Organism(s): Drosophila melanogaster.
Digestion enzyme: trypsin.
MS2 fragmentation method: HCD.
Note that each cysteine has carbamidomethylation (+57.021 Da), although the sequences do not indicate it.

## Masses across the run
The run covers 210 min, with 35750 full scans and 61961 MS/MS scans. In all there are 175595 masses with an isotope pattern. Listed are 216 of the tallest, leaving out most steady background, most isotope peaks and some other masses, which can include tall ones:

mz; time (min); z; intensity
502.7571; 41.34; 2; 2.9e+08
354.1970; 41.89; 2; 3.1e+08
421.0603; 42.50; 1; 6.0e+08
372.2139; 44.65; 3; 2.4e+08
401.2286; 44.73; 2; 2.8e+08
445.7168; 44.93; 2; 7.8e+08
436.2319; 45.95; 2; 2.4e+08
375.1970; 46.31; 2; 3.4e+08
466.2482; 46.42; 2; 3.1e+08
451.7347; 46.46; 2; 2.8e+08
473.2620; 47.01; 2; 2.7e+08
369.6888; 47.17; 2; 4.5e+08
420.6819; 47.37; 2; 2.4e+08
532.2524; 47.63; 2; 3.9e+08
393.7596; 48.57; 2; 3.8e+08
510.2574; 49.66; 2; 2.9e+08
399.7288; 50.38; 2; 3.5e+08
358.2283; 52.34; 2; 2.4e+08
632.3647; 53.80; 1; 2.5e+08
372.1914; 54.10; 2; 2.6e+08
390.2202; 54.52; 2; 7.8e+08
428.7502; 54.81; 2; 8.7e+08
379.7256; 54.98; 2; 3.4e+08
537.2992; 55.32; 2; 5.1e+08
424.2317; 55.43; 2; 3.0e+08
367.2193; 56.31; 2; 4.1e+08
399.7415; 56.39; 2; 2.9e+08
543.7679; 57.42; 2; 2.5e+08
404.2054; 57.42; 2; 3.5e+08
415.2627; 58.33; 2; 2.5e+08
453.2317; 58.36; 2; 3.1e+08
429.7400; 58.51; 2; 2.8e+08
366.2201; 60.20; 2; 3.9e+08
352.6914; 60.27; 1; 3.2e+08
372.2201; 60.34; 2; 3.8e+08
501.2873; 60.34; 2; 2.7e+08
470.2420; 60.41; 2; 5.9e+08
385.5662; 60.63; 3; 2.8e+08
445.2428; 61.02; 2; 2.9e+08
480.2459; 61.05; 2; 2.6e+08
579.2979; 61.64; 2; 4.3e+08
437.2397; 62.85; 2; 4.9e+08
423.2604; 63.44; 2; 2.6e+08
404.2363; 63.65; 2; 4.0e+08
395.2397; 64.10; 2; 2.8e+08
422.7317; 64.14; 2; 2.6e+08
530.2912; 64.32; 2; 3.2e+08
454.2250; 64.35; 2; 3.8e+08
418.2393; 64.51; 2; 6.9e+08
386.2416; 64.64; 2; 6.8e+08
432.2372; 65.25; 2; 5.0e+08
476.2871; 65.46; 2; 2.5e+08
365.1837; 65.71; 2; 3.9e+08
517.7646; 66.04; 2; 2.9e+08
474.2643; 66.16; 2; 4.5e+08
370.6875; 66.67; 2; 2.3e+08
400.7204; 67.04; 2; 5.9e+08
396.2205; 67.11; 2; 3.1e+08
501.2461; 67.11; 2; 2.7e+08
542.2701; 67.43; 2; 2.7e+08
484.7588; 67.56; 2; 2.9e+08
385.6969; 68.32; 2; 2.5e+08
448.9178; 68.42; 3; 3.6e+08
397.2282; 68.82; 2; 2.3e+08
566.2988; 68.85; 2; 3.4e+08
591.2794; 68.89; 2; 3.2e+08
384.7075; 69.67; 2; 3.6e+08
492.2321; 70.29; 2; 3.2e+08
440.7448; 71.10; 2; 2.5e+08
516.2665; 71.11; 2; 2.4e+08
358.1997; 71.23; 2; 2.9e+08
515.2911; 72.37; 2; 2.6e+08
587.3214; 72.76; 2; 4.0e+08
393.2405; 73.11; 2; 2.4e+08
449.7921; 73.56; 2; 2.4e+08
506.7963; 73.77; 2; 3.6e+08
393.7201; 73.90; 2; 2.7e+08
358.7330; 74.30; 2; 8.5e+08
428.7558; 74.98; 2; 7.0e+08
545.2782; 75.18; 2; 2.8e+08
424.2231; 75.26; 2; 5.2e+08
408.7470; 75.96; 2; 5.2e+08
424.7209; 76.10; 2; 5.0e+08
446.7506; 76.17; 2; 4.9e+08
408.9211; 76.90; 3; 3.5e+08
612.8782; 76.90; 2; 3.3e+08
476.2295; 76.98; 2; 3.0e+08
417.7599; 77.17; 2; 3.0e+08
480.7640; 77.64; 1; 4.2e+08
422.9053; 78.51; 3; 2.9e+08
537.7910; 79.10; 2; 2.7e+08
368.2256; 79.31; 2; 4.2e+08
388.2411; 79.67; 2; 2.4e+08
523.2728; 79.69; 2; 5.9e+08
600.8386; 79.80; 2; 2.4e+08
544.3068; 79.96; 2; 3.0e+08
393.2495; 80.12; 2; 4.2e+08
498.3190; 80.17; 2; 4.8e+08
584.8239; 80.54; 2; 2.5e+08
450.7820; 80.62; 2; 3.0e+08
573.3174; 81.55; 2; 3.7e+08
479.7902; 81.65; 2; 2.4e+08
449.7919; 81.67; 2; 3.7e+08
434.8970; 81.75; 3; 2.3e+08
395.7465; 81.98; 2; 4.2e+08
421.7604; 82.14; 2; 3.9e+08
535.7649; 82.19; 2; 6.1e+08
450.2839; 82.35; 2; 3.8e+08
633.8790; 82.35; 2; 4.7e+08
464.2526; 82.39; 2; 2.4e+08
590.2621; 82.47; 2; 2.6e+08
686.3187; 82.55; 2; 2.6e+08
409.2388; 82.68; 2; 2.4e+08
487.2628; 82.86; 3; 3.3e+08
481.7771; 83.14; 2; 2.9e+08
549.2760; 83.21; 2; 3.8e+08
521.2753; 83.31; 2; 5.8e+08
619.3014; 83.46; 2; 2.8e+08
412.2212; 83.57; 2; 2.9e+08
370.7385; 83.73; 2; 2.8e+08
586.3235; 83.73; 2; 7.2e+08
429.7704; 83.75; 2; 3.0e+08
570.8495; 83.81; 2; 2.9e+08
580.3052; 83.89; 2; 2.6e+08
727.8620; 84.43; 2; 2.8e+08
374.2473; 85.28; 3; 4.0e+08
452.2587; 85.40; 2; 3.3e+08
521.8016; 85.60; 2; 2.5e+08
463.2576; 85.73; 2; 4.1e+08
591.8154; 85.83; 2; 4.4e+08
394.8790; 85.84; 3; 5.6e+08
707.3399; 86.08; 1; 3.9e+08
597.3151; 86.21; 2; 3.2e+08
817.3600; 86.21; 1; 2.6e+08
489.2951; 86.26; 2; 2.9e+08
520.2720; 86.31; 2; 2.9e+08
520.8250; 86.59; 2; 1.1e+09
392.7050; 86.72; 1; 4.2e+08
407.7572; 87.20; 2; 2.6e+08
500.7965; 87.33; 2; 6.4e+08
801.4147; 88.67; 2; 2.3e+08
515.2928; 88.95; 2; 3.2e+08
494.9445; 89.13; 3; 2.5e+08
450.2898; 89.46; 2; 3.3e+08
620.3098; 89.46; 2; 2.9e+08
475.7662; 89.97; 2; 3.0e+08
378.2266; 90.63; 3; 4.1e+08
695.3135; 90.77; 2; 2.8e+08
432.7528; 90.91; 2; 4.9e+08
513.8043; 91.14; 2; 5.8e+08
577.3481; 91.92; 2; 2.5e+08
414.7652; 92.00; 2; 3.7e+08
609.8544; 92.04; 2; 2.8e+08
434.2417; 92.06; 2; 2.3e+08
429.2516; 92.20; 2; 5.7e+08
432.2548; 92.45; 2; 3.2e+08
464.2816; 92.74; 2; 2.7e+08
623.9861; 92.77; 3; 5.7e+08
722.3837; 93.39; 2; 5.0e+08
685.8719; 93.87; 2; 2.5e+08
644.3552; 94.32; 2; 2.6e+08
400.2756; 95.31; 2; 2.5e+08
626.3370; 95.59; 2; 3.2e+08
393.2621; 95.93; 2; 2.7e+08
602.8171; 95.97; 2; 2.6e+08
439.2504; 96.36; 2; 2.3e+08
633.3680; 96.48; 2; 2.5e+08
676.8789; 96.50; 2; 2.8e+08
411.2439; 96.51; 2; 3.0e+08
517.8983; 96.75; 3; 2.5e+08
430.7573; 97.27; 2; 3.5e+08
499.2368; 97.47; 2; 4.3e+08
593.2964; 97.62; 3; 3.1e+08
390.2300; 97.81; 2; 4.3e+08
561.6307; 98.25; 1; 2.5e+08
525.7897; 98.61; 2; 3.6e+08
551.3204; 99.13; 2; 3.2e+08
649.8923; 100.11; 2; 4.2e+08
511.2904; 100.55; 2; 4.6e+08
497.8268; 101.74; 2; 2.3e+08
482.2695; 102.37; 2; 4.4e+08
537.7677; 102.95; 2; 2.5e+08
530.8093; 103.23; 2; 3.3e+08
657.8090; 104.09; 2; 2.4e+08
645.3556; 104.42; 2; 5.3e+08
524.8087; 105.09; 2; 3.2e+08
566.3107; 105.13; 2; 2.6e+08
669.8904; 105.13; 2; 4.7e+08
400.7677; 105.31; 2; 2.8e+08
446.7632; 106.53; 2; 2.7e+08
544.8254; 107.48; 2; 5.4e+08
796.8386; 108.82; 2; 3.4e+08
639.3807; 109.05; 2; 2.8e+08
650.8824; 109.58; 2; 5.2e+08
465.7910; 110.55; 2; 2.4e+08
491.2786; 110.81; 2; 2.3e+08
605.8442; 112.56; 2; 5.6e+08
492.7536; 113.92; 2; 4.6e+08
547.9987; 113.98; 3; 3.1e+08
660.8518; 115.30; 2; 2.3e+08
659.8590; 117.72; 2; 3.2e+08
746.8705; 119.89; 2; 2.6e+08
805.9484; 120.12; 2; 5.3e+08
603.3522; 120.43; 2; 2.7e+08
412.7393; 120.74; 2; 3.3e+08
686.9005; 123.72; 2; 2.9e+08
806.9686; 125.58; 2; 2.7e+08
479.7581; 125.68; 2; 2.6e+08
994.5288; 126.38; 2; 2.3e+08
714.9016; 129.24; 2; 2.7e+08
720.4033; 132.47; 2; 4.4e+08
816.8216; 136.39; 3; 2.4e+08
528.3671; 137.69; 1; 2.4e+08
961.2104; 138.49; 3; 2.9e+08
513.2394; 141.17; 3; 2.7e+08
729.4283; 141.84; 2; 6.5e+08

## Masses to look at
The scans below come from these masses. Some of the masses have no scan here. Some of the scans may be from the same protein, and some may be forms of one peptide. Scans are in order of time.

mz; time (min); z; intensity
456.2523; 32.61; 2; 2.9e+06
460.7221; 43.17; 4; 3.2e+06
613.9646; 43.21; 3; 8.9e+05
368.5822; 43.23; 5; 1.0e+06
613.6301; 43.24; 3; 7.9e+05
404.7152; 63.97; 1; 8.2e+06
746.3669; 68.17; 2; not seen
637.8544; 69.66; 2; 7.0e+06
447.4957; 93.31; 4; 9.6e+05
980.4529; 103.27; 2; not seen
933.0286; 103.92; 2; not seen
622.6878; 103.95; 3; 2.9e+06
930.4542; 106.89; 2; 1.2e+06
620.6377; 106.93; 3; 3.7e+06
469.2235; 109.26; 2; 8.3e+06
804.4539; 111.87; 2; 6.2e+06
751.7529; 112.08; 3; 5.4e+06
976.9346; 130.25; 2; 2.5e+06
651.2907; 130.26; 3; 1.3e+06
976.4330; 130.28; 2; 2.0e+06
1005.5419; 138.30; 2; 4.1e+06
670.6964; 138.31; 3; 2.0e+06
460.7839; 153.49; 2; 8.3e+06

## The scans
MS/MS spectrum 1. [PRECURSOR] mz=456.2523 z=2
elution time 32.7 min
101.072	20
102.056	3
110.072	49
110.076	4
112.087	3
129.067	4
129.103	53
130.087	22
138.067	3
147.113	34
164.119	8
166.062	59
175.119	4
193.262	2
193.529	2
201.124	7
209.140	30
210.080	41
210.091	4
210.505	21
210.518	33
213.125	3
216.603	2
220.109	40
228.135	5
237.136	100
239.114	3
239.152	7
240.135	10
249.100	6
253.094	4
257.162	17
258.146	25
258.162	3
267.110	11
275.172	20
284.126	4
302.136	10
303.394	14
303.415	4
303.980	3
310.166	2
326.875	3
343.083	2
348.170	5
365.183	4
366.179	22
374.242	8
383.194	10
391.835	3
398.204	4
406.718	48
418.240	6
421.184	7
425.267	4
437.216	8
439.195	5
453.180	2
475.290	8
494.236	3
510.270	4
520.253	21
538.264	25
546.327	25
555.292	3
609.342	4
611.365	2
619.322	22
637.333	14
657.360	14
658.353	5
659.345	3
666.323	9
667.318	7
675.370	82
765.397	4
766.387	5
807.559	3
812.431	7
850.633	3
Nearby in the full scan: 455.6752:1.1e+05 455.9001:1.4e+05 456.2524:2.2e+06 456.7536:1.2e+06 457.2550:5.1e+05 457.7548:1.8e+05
Fragment assignments:
147.113 → y1
275.172 → y2
374.242 → y3
475.290 → y4
546.327 → y5
675.370 → y6
812.431 → y7
406.718 → y7^2
237.136 → b2
366.179 → b3
437.216 → b4
538.264 → b5
637.333 → b6
765.397 → b7
129.103 → y1-H2O
130.087 → y1-NH3
257.162 → y2-H2O
258.146 → y2-NH3
657.360 → y6-H2O
398.204 → y7-NH3^2
348.170 → b3-H2O
520.253 → b5-H2O
619.322 → b6-H2O
310.166 → b6-H2O^2
209.140 → a2
510.270 → a5
609.342 → a6
201.124 → int(TV)
228.135 → int(VQ)
239.114 → int(HE-CO)
249.100 → int(HE-H2O)
267.110 → int(HE)
284.126 → int(EAT-H2O)
302.136 → int(EAT)
439.195 → int(HEAT)
101.072 → imm Q
102.056 → imm E
110.072 → imm H
What it could be:
#1 VHEATVQK (confidence 99%)
From: hydroxyacylglutathione hydrolase (CG4365-RC, H1UUD4)

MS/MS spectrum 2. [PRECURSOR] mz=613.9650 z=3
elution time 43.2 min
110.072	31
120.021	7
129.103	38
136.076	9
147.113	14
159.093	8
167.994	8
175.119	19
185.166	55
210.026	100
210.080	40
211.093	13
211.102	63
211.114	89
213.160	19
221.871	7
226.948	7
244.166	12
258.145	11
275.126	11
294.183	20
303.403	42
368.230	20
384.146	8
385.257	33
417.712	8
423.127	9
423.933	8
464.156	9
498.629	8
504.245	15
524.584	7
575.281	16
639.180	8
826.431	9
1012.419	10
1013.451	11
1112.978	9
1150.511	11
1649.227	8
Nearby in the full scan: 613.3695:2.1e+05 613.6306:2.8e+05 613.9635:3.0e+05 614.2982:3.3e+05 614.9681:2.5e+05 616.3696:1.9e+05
Fragment assignments:
147.113 → y1
504.245 → y5
575.281 → y6
1013.451 → y9
1150.511 → y10
213.160 → b2
826.431 → b7
129.103 → y1-H2O
258.145 → y2-H2O
185.166 → a2
110.072 → imm H
159.093 → imm W
What it could be:
#1 VLTTHHHWDHAGGNEK picked at isotope +1 (confidence 90%)
From: hydroxyacylglutathione hydrolase (CG4365-RC, H1UUD4)

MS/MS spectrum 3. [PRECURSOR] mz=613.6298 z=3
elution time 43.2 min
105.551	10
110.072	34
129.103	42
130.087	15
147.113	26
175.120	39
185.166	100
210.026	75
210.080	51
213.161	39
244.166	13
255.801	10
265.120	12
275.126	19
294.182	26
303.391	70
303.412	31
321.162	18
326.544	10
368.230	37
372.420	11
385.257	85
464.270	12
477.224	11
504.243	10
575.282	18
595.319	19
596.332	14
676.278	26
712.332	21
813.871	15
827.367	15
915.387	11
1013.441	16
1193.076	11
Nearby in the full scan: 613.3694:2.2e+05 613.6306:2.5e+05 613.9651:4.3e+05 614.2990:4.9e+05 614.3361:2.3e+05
Fragment assignments:
147.113 → y1
504.243 → y5
575.282 → y6
712.332 → y7
827.367 → y8
1013.441 → y9
813.871 → y14^2
213.161 → b2
129.103 → y1-H2O
130.087 → y1-NH3
185.166 → a2
477.224 → int(TTHH)
110.072 → imm H
What it could be:
#1 VLTTHHHWDHAGGNEK (confidence 90%)
From: hydroxyacylglutathione hydrolase (CG4365-RC, H1UUD4)

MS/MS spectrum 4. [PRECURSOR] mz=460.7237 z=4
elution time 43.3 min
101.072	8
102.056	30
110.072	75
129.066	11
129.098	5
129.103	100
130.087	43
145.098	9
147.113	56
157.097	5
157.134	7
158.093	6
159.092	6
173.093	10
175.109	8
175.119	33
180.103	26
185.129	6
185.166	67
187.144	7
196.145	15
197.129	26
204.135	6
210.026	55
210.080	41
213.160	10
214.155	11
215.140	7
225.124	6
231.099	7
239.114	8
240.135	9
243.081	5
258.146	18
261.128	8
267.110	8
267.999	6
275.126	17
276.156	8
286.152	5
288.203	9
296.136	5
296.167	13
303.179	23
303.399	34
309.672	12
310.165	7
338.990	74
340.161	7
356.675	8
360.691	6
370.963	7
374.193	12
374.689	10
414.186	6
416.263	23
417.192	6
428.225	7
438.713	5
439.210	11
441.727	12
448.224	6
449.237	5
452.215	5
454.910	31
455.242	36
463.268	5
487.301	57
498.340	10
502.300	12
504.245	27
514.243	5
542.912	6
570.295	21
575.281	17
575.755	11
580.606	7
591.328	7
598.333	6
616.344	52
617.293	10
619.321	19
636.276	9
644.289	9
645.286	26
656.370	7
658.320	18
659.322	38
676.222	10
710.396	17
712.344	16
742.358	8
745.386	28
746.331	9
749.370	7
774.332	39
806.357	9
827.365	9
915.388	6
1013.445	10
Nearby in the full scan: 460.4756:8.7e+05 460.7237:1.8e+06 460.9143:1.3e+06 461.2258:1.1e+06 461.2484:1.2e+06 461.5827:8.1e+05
Fragment assignments:
147.113 → y1
276.156 → y2
504.245 → y5
575.281 → y6
712.344 → y7
356.675 → y7^2
827.365 → y8
414.186 → y8^2
1013.445 → y9
575.755 → y10^2
644.289 → y11^2
542.912 → y14^3
580.606 → y15^3
213.160 → b2
129.103 → y1-H2O
130.087 → y1-NH3
258.146 → y2-H2O
659.322 → b11-H2O^2
185.166 → a2
340.161 → int(TTH)
102.056 → imm E
110.072 → imm H
159.092 → imm W
What it could be:
#1 VLTTHHHWDHAGGNEK picked at isotope +1 (confidence 99%)
From: hydroxyacylglutathione hydrolase (CG4365-RC, H1UUD4)

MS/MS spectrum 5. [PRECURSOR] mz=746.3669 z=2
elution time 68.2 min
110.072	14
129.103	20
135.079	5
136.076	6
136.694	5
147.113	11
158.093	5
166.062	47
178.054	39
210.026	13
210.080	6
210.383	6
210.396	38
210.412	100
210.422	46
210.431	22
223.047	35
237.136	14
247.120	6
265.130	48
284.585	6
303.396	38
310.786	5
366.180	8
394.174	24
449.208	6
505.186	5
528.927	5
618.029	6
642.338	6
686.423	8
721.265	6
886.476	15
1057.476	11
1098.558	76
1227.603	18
Fragment assignments:
886.476 → y7
1098.558 → y9
1227.603 → y10
166.062 → b1
265.130 → b2
394.174 → b3
158.093 → y1-NH3
247.120 → b2-H2O
237.136 → a2
366.180 → a3
110.072 → imm H
What it could be:
#1 [Formyl]-HVEPDNEVIQQR (confidence 35%)
#2 something unlisted (confidence 65%)
From: hydroxyacylglutathione hydrolase (CG4365-RC, H1UUD4), if the peptide is right

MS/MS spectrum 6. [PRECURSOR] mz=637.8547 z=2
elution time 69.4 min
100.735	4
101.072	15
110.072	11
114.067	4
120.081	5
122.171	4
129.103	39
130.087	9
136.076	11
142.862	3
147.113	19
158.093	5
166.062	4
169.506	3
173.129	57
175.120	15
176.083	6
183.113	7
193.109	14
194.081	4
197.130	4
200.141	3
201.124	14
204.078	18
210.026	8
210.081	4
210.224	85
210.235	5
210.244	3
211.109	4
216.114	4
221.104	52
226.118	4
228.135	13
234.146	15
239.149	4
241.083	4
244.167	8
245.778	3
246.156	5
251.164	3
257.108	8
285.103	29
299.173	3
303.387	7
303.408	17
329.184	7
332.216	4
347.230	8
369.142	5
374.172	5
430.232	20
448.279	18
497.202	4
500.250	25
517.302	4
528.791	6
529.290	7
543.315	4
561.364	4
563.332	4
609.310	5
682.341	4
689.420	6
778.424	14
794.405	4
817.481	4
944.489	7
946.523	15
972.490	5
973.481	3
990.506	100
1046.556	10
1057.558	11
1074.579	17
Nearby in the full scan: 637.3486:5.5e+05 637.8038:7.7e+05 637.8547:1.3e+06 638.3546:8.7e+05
Fragment assignments:
147.113 → y1
234.146 → y2
347.230 → y3
448.279 → y4
561.364 → y5
689.420 → y6
817.481 → y7
946.523 → y8
1074.579 → y9
201.124 → b2
329.184 → b3
129.103 → y1-H2O
130.087 → y1-NH3
1057.558 → y9-NH3
528.791 → y9-H2O^2
183.113 → b2-H2O
173.129 → a2
101.072 → imm Q
529.290 → y9-H2O^2+i
What it could be:
#1 TVQEQQLTLSK (confidence 99%)
From: hydroxyacylglutathione hydrolase (CG4365-RC, H1UUD4)

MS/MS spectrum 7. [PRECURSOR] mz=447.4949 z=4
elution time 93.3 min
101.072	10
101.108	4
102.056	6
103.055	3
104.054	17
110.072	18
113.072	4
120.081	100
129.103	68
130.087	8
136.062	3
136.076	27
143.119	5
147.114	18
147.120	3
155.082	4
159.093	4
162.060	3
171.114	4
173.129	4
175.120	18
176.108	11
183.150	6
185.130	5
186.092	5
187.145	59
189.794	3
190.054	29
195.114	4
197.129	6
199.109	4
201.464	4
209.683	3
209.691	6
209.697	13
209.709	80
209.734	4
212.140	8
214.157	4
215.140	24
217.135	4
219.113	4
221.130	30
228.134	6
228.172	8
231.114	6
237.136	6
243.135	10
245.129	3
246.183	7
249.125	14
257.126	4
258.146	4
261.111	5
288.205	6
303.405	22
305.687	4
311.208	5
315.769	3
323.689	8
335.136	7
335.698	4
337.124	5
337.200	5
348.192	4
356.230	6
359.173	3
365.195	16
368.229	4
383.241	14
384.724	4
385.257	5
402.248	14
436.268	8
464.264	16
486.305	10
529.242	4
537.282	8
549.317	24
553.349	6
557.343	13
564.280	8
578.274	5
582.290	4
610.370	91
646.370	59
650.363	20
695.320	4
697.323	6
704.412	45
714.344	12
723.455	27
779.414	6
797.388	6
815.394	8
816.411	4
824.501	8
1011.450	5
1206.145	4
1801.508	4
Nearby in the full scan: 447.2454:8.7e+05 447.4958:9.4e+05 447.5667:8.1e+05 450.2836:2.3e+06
Fragment assignments:
147.114 → y1
246.183 → y2
383.241 → y3
553.349 → y5
610.370 → y6
305.687 → y6^2
723.455 → y7
824.501 → y8
228.172 → b2
356.230 → b3
714.344 → b6
815.394 → b7
129.103 → y1-H2O
130.087 → y1-NH3
582.290 → b5-NH3
697.323 → b6-NH3
797.388 → b7-H2O
101.108 → a1
228.134 → int(IGG)
365.195 → int(GGLH)
101.072 → imm Q
110.072 → imm H
120.081 → imm F
What it could be:
#1 KVQQDDTFTIGGLHVK picked at isotope +1 (confidence 99%)
From: hydroxyacylglutathione hydrolase (CG4365-RC, H1UUD4)

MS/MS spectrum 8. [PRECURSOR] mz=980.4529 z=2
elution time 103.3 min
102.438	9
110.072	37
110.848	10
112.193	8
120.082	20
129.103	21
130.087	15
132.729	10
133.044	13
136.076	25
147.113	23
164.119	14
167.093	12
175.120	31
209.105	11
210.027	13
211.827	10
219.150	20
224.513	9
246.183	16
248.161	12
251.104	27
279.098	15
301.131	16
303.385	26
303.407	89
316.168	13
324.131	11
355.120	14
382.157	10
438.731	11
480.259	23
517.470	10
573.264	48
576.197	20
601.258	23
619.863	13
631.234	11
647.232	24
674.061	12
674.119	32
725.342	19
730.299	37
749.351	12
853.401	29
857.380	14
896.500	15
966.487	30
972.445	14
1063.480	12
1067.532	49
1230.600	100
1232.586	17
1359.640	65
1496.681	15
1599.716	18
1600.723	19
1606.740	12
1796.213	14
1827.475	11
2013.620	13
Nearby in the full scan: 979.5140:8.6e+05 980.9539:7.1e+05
Fragment assignments:
175.120 → y1
480.259 → y4
725.342 → y6
853.401 → y7
966.487 → y8
1067.532 → y9
1230.600 → y10
1359.640 → y11
857.380 → y14^2
601.258 → b5
730.299 → b6
219.150 → a2
573.264 → a5
324.131 → int(GHE)
355.120 → int(CGH)
110.072 → imm H
120.082 → imm F
133.044 → imm C(cam)
136.076 → imm Y
What it could be:
#1 VFCGHEYTLQNMSFAR (confidence 99%)
From: hydroxyacylglutathione hydrolase (CG4365-RC, H1UUD4)

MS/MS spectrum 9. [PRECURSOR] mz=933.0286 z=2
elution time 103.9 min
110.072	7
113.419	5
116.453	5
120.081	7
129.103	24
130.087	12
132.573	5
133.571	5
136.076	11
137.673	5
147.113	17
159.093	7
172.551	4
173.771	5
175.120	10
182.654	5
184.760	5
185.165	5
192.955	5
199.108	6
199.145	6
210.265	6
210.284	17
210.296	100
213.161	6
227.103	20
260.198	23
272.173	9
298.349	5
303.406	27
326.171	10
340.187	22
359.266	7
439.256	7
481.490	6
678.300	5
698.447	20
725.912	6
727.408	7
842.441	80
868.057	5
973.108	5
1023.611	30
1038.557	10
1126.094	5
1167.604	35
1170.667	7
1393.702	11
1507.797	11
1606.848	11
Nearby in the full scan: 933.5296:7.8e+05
Fragment assignments:
147.113 → y1
260.198 → y2
359.266 → y3
698.447 → y6
1023.611 → y9
727.408 → b7
842.441 → b8
1038.557 → b10
1167.604 → b11
1393.702 → b13
129.103 → y1-H2O
130.087 → y1-NH3
326.171 → int(PVE)
340.187 → int(PEL)
439.256 → int(PELV)
What it could be:
#1 TREAAVVDPVEPELVIK (confidence 99%)
From: hydroxyacylglutathione hydrolase (CG4365-RC, H1UUD4)

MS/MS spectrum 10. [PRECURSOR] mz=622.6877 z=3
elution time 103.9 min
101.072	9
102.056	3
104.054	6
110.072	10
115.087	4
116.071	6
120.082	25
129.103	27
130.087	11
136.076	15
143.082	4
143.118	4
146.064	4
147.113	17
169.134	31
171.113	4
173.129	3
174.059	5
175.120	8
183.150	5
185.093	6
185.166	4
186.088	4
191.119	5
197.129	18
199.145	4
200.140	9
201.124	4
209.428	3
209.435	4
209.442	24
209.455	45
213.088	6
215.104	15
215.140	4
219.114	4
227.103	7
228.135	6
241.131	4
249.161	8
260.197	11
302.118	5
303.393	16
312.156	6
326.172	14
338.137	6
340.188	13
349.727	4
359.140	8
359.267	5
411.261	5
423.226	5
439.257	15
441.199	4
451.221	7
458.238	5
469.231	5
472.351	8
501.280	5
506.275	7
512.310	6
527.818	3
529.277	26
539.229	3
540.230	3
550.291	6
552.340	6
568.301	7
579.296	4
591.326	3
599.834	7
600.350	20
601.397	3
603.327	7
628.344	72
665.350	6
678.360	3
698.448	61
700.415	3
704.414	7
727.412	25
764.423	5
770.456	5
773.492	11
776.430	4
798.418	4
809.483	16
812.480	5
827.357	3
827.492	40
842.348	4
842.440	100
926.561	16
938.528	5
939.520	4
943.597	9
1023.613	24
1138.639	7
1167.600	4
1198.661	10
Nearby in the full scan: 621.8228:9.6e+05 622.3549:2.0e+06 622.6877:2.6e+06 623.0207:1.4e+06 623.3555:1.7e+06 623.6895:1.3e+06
Fragment assignments:
147.113 → y1
260.197 → y2
359.267 → y3
472.351 → y4
601.397 → y5
698.448 → y6
349.727 → y6^2
827.492 → y7
926.561 → y8
1023.613 → y9
512.310 → y9^2
1138.639 → y10
704.414 → y13^2
458.238 → b4
529.277 → b5
628.344 → b6
727.412 → b7
842.440 → b8
1167.600 → b11
129.103 → y1-H2O
130.087 → y1-NH3
809.483 → y7-H2O
241.131 → b2-NH3
501.280 → a5
600.350 → a6
115.087 → int(AA-CO)
143.082 → int(AA)
143.118 → int(AV-CO)
169.134 → int(PV-CO)
171.113 → int(AV)
185.093 → int(DP-CO)
197.129 → int(PV)
199.145 → int(VV)
213.088 → int(DP)
215.104 → int(VD)
227.103 → int(EP)
312.156 → int(VDP)
326.172 → int(PVE)
340.188 → int(PEL)
423.226 → int(PVEP)
439.257 → int(PELV)
441.199 → int(DPVE)
469.231 → int(EPEL)
552.340 → int(PELVI)
665.350 → int(PVEPEL)
102.056 → imm E
What it could be:
#1 TREAAVVDPVEPELVIK picked at isotope +1 (confidence 99%)
From: hydroxyacylglutathione hydrolase (CG4365-RC, H1UUD4)

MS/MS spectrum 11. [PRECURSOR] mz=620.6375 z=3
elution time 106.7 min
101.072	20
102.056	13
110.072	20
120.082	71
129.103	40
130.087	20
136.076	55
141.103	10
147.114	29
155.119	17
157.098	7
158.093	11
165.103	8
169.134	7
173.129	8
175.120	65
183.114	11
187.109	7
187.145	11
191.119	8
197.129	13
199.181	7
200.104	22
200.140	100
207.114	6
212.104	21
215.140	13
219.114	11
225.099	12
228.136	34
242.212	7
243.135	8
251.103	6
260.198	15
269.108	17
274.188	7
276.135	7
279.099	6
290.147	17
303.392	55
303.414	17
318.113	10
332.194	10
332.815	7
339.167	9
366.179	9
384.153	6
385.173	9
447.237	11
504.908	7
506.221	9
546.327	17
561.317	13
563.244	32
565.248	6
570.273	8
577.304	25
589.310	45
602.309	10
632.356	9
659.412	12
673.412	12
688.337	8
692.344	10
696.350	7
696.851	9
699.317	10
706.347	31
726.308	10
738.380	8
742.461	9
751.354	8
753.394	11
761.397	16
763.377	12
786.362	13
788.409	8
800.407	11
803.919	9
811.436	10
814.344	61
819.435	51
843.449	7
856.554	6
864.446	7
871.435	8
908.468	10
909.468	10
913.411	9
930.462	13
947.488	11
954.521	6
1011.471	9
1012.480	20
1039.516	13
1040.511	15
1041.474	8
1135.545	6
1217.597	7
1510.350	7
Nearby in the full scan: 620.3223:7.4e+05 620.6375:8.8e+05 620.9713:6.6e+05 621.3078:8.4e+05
Fragment assignments:
147.114 → y1
260.198 → y2
577.304 → y5
706.347 → y6
819.435 → y7
947.488 → y8
269.108 → b2
570.273 → b5
699.317 → b6
814.344 → b7
913.411 → b8
1041.474 → b9
129.103 → y1-H2O
130.087 → y1-NH3
688.337 → y6-H2O
930.462 → y8-NH3
318.113 → int(EGM)
101.072 → imm Q
102.056 → imm E
110.072 → imm H
What it could be:
#1 MHSTLEDVQLEGMEIK (confidence 99%)
From: hydroxyacylglutathione hydrolase (CG4365-RC, H1UUD4)

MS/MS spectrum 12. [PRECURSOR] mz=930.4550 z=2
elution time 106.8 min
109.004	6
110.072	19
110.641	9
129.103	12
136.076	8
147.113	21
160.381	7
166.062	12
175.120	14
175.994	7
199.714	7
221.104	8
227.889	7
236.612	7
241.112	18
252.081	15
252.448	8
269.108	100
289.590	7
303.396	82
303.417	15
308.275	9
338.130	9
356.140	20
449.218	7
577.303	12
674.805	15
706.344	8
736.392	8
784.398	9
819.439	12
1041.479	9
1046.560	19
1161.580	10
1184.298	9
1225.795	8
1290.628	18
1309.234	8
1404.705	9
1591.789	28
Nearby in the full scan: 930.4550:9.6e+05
Same neutral mass as scan 11, at another charge and at about the same time. Shared peaks include scan 11's b2, b9, y1, y5 and y6.
Fragment assignments:
147.113 → y1
577.303 → y5
706.344 → y6
1046.560 → y9
1161.580 → y10
1290.628 → y11
1591.789 → y14
269.108 → b2
356.140 → b3
1041.479 → b9
129.103 → y1-H2O
338.130 → b3-H2O
241.112 → a2
110.072 → imm H
What it could be:
#1 MHSTLEDVQLEGMEIK (confidence 99%)
From: hydroxyacylglutathione hydrolase (CG4365-RC, H1UUD4)

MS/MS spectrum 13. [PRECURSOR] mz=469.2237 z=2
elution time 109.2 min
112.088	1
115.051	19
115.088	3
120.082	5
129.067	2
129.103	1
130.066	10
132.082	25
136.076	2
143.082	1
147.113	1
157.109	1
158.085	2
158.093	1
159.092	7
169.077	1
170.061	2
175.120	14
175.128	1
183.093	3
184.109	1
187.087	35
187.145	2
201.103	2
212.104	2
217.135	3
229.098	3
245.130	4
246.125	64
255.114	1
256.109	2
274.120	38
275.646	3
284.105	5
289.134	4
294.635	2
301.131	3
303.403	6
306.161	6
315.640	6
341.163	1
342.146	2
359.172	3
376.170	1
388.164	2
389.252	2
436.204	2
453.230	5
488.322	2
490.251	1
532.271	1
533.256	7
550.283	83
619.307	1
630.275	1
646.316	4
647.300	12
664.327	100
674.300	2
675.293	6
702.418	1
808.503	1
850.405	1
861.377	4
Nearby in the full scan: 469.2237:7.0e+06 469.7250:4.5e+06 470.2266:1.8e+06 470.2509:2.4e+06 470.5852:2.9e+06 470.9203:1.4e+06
Fragment assignments:
175.120 → y1
306.161 → y2
453.230 → y3
550.283 → y4
275.646 → y4^2
664.327 → y5
850.405 → y6
274.120 → b2
388.164 → b3
157.109 → y1-H2O
158.093 → y1-NH3
289.134 → y2-NH3
436.204 → y3-NH3
532.271 → y4-H2O
533.256 → y4-NH3
647.300 → y5-NH3
256.109 → b2-H2O
246.125 → a2
184.109 → int(NP-CO)
212.104 → int(NP)
217.135 → int(PF-CO)
245.130 → int(PF)
301.131 → int(WN)
359.172 → int(NPF)
376.170 → int(PFM)
112.088 → imm R-NH3
120.082 → imm F
159.092 → imm W
What it could be:
#1 SWNPFMR (confidence 99%)
From: hydroxyacylglutathione hydrolase (CG4365-RC, H1UUD4)

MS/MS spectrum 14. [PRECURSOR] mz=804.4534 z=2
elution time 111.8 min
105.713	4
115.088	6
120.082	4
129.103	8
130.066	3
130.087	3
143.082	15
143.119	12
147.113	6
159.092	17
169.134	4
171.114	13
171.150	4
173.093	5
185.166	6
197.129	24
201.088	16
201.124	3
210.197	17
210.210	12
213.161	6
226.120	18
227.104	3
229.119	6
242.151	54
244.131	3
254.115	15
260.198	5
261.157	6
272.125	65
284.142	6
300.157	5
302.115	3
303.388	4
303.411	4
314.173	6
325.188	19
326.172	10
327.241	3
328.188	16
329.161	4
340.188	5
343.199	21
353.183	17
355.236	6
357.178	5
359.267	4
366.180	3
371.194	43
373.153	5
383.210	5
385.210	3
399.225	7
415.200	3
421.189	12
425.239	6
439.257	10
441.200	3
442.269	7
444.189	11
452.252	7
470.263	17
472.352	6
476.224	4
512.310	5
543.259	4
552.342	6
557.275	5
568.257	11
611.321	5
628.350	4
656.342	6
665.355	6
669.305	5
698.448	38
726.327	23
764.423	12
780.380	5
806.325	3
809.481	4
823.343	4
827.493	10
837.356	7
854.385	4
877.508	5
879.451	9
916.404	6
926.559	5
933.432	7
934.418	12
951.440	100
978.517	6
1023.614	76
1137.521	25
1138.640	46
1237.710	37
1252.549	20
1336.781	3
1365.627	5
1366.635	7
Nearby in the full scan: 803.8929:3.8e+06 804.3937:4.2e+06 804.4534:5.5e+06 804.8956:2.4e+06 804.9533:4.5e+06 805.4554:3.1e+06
Compared with scan 9, this peptide measures about 257.15 Da lighter. Shared peaks include that scan's y1, y2, y3, y6 and y9. Shifted by that mass: that scan's b7 to 470.263 (b5 here).
Fragment assignments:
147.113 → y1
260.198 → y2
359.267 → y3
472.352 → y4
698.448 → y6
827.493 → y7
926.559 → y8
1023.614 → y9
512.310 → y9^2
1138.640 → y10
1237.710 → y11
1336.781 → y12
201.088 → b2
272.125 → b3
371.194 → b4
470.263 → b5
129.103 → y1-H2O
130.087 → y1-NH3
809.481 → y7-H2O
254.115 → b3-H2O
353.183 → b4-H2O
452.252 → b5-H2O
173.093 → a2
244.131 → a3
343.199 → a4
442.269 → a5
242.151 → int(AAV)
314.173 → int(VVD)
326.172 → int(PVE)
340.188 → int(PEL)
385.210 → int(AVVD)
439.257 → int(PELV)
441.200 → int(DPVE)
552.342 → int(PELVI)
665.355 → int(PVEPEL)
What it could be:
#1 EAAVVDPVEPELVIK (confidence 99%)
From: hydroxyacylglutathione hydrolase (CG4365-RC, H1UUD4)

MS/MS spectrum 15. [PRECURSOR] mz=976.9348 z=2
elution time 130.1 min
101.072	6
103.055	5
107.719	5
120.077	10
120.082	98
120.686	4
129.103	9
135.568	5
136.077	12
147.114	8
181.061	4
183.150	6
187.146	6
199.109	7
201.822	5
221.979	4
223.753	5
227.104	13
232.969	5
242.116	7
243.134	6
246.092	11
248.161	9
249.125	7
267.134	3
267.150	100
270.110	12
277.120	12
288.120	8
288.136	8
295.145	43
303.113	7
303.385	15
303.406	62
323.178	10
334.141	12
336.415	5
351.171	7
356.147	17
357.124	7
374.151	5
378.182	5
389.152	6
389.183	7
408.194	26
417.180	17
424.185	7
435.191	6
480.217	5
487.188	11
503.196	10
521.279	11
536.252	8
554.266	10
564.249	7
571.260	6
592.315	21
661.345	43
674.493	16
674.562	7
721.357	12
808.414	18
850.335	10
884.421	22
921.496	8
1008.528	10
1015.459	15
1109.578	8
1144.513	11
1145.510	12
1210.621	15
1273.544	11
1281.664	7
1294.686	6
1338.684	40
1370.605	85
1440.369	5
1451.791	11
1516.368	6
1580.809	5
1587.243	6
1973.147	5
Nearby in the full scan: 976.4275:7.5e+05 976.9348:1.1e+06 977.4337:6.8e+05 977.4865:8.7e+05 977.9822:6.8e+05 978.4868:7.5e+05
Fragment assignments:
147.114 → y1
248.161 → y2
408.194 → y3
521.279 → y4
592.315 → y5
721.357 → y6
884.421 → y7
1015.459 → y8
1144.513 → y9
1273.544 → y10
1370.605 → y11
295.145 → b2
424.185 → b3
129.103 → y1-H2O
564.249 → b5-H2O
267.150 → a2
199.109 → int(TP)
227.104 → int(PE)
249.125 → int(FE-CO)
270.110 → int(EGT-H2O)
277.120 → int(FE)
288.120 → int(EGT)
334.141 → int(FEG)
356.147 → int(PEE)
435.191 → int(FEGT)
487.188 → int(PEEM)
120.082 → imm F
136.077 → imm Y
1145.510 → y9+i
What it could be:
#1 FFEGTPEEMYEALCTK picked at isotope +1 (confidence 99%)
From: hydroxyacylglutathione hydrolase (CG4365-RC, H1UUD4)

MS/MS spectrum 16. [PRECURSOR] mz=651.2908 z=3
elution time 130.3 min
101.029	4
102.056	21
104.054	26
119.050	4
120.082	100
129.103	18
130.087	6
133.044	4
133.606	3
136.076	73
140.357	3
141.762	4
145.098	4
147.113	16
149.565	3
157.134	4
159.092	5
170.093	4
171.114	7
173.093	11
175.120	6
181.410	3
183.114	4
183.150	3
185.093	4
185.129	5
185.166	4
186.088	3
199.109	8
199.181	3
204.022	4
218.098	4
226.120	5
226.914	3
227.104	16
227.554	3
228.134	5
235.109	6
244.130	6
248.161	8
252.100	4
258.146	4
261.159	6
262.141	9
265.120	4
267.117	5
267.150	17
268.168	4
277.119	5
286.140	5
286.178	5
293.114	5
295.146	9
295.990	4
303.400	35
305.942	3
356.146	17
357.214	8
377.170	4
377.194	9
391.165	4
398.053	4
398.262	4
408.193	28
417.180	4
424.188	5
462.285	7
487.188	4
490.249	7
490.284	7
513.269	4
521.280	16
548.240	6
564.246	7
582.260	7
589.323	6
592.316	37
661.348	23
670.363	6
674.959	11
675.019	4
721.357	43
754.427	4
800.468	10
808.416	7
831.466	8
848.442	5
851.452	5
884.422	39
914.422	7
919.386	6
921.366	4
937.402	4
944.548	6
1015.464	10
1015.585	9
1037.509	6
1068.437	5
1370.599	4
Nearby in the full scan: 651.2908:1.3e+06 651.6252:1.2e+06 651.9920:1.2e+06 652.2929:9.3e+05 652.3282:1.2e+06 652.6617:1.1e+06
Fragment assignments:
147.113 → y1
248.161 → y2
408.193 → y3
521.280 → y4
592.316 → y5
721.357 → y6
884.422 → y7
1015.464 → y8
1370.599 → y11
295.146 → b2
424.188 → b3
582.260 → b5
937.402 → b8
1068.437 → b9
129.103 → y1-H2O
130.087 → y1-NH3
391.165 → y3-NH3
564.246 → b5-H2O
919.386 → b8-H2O
267.150 → a2
157.134 → int(AL-CO)
171.114 → int(TP-CO)
185.129 → int(AL)
199.109 → int(TP)
227.104 → int(PE)
265.120 → int(YE-CO)
277.119 → int(FE)
293.114 → int(YE)
356.146 → int(PEE)
487.188 → int(PEEM)
102.056 → imm E
104.054 → imm M
120.082 → imm F
133.044 → imm C(cam)
136.076 → imm Y
What it could be:
#1 FFEGTPEEMYEALCTK (confidence 99%)
From: hydroxyacylglutathione hydrolase (CG4365-RC, H1UUD4)

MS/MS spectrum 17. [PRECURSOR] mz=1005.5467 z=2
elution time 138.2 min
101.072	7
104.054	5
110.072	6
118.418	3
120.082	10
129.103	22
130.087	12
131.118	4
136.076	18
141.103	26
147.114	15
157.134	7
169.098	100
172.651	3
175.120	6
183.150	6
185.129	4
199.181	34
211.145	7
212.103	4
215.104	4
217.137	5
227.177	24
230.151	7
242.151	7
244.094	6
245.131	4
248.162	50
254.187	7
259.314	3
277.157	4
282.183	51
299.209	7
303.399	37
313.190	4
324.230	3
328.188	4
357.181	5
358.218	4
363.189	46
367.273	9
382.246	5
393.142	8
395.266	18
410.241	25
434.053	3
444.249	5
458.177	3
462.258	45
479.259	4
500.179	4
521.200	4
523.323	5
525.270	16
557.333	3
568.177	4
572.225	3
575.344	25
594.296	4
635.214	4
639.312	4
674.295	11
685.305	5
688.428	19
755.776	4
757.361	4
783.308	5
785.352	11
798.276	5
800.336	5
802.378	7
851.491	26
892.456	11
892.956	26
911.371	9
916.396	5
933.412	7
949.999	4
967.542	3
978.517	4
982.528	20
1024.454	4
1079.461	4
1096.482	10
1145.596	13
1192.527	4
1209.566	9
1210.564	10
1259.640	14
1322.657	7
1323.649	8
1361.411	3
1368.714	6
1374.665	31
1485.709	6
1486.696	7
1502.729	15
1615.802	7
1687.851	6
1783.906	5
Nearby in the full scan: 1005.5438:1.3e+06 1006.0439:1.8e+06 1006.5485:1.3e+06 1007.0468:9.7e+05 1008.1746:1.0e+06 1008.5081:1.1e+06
Fragment assignments:
147.114 → y1
248.162 → y2
363.189 → y3
462.258 → y4
575.344 → y5
688.428 → y6
851.491 → y7
982.528 → y8
1145.596 → y9
1259.640 → y10
1374.665 → y11
1502.729 → y12
1615.802 → y13
1783.906 → y15
892.456 → y15^2
227.177 → b2
324.230 → b3
395.266 → b4
1322.657 → b11
129.103 → y1-H2O
130.087 → y1-NH3
230.151 → y2-H2O
444.249 → y4-H2O
557.333 → y5-H2O
1485.709 → y12-NH3
199.181 → a2
367.273 → a4
141.103 → int(PA-CO)
157.134 → int(AL-CO)
169.098 → int(PA)
183.150 → int(LP-CO)
185.129 → int(AL)
211.145 → int(LP)
215.104 → int(VD)
242.151 → int(LQ)
244.094 → int(QD)
277.157 → int(YL)
282.183 → int(LPA)
313.190 → int(ALQ)
328.188 → int(IVD)
357.181 → int(LQD)
393.142 → int(DNY)
410.241 → int(PALQ)
458.177 → int(YMY)
521.200 → int(QDNY)
525.270 → int(PALQD)
639.312 → int(PALQDN)
101.072 → imm Q
104.054 → imm M
136.076 → imm Y
What it could be:
#1 ILPALQDNYMYLIVDTK (confidence 90%)
From: hydroxyacylglutathione hydrolase (CG4365-RC, H1UUD4)

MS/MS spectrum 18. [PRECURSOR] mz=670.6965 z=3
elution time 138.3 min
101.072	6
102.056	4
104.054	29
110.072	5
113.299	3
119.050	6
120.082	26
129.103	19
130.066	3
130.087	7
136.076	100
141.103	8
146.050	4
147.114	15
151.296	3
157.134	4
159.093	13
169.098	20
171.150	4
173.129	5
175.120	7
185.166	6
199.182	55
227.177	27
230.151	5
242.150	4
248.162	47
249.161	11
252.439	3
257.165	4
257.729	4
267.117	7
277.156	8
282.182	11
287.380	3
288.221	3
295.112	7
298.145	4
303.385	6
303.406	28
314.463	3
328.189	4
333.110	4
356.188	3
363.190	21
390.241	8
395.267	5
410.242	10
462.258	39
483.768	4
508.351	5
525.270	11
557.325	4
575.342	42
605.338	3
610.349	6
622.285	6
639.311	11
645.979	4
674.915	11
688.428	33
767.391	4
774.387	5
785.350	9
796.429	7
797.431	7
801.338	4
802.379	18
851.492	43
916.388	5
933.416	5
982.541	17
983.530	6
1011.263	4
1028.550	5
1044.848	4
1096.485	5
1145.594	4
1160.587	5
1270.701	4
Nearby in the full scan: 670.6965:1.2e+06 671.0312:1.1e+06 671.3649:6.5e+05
The same neutral mass as scan 17, in a different charge state and at about the same time. Recurring here: that scan's y2, y3, y4, y5, y6, y7, y8 and y9.
Fragment assignments:
147.114 → y1
248.162 → y2
363.190 → y3
462.258 → y4
575.342 → y5
688.428 → y6
851.492 → y7
982.541 → y8
1145.594 → y9
227.177 → b2
395.267 → b4
508.351 → b5
1028.550 → b9
129.103 → y1-H2O
130.087 → y1-NH3
230.151 → y2-H2O
199.182 → a2
141.103 → int(PA-CO)
169.098 → int(PA)
242.150 → int(LQ)
249.161 → int(YL-CO)
267.117 → int(YM-CO)
277.156 → int(YL)
282.182 → int(LPA)
295.112 → int(YM)
328.189 → int(IVD)
390.241 → int(YLI)
410.242 → int(PALQ)
525.270 → int(PALQD)
639.311 → int(PALQDN)
101.072 → imm Q
104.054 → imm M
136.076 → imm Y
What it could be:
#1 ILPALQDNYMYLIVDTK (confidence 99%)
From: hydroxyacylglutathione hydrolase (CG4365-RC, H1UUD4)

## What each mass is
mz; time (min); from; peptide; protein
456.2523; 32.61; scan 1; VHEATVQK; hydroxyacylglutathione hydrolase (H1UUD4)
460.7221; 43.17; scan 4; VLTTHHHWDHAGGNEK picked at isotope +1; hydroxyacylglutathione hydrolase (H1UUD4)
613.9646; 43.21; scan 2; VLTTHHHWDHAGGNEK picked at isotope +1; hydroxyacylglutathione hydrolase (H1UUD4)
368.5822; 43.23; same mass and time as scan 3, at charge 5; VLTTHHHWDHAGGNEK; hydroxyacylglutathione hydrolase (H1UUD4)
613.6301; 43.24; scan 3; VLTTHHHWDHAGGNEK; hydroxyacylglutathione hydrolase (H1UUD4)
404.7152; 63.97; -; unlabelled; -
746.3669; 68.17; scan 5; [Formyl]-HVEPDNEVIQQR (only a guess); hydroxyacylglutathione hydrolase (H1UUD4), if the peptide is right
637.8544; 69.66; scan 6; TVQEQQLTLSK; hydroxyacylglutathione hydrolase (H1UUD4)
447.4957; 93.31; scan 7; KVQQDDTFTIGGLHVK picked at isotope +1; hydroxyacylglutathione hydrolase (H1UUD4)
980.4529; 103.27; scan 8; VFCGHEYTLQNMSFAR; hydroxyacylglutathione hydrolase (H1UUD4)
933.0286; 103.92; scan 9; TREAAVVDPVEPELVIK; hydroxyacylglutathione hydrolase (H1UUD4)
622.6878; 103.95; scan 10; TREAAVVDPVEPELVIK picked at isotope +1; hydroxyacylglutathione hydrolase (H1UUD4)
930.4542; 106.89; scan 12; MHSTLEDVQLEGMEIK; hydroxyacylglutathione hydrolase (H1UUD4)
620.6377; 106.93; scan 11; MHSTLEDVQLEGMEIK; hydroxyacylglutathione hydrolase (H1UUD4)
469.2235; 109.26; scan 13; SWNPFMR; hydroxyacylglutathione hydrolase (H1UUD4)
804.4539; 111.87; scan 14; EAAVVDPVEPELVIK; hydroxyacylglutathione hydrolase (H1UUD4)
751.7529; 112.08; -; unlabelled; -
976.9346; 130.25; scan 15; FFEGTPEEMYEALCTK picked at isotope +1; hydroxyacylglutathione hydrolase (H1UUD4)
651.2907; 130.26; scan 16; FFEGTPEEMYEALCTK; hydroxyacylglutathione hydrolase (H1UUD4)
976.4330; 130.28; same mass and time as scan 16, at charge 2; FFEGTPEEMYEALCTK; hydroxyacylglutathione hydrolase (H1UUD4)
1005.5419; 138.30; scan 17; ILPALQDNYMYLIVDTK; hydroxyacylglutathione hydrolase (H1UUD4)
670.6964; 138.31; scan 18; ILPALQDNYMYLIVDTK; hydroxyacylglutathione hydrolase (H1UUD4)
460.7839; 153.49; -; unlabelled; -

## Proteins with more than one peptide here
- Scans 1, 2, 3, 4, 6, 7, 8, 9, 10, 11, 12, 13, 14, 15, 16, 17 and 18: 11 peptides of hydroxyacylglutathione hydrolase (CG4365-RC, H1UUD4). These scans cover residues 90-166, 190-205, 246-261, 271-286 and 322-336 of its 360 residues. Scan 5 may belong here too.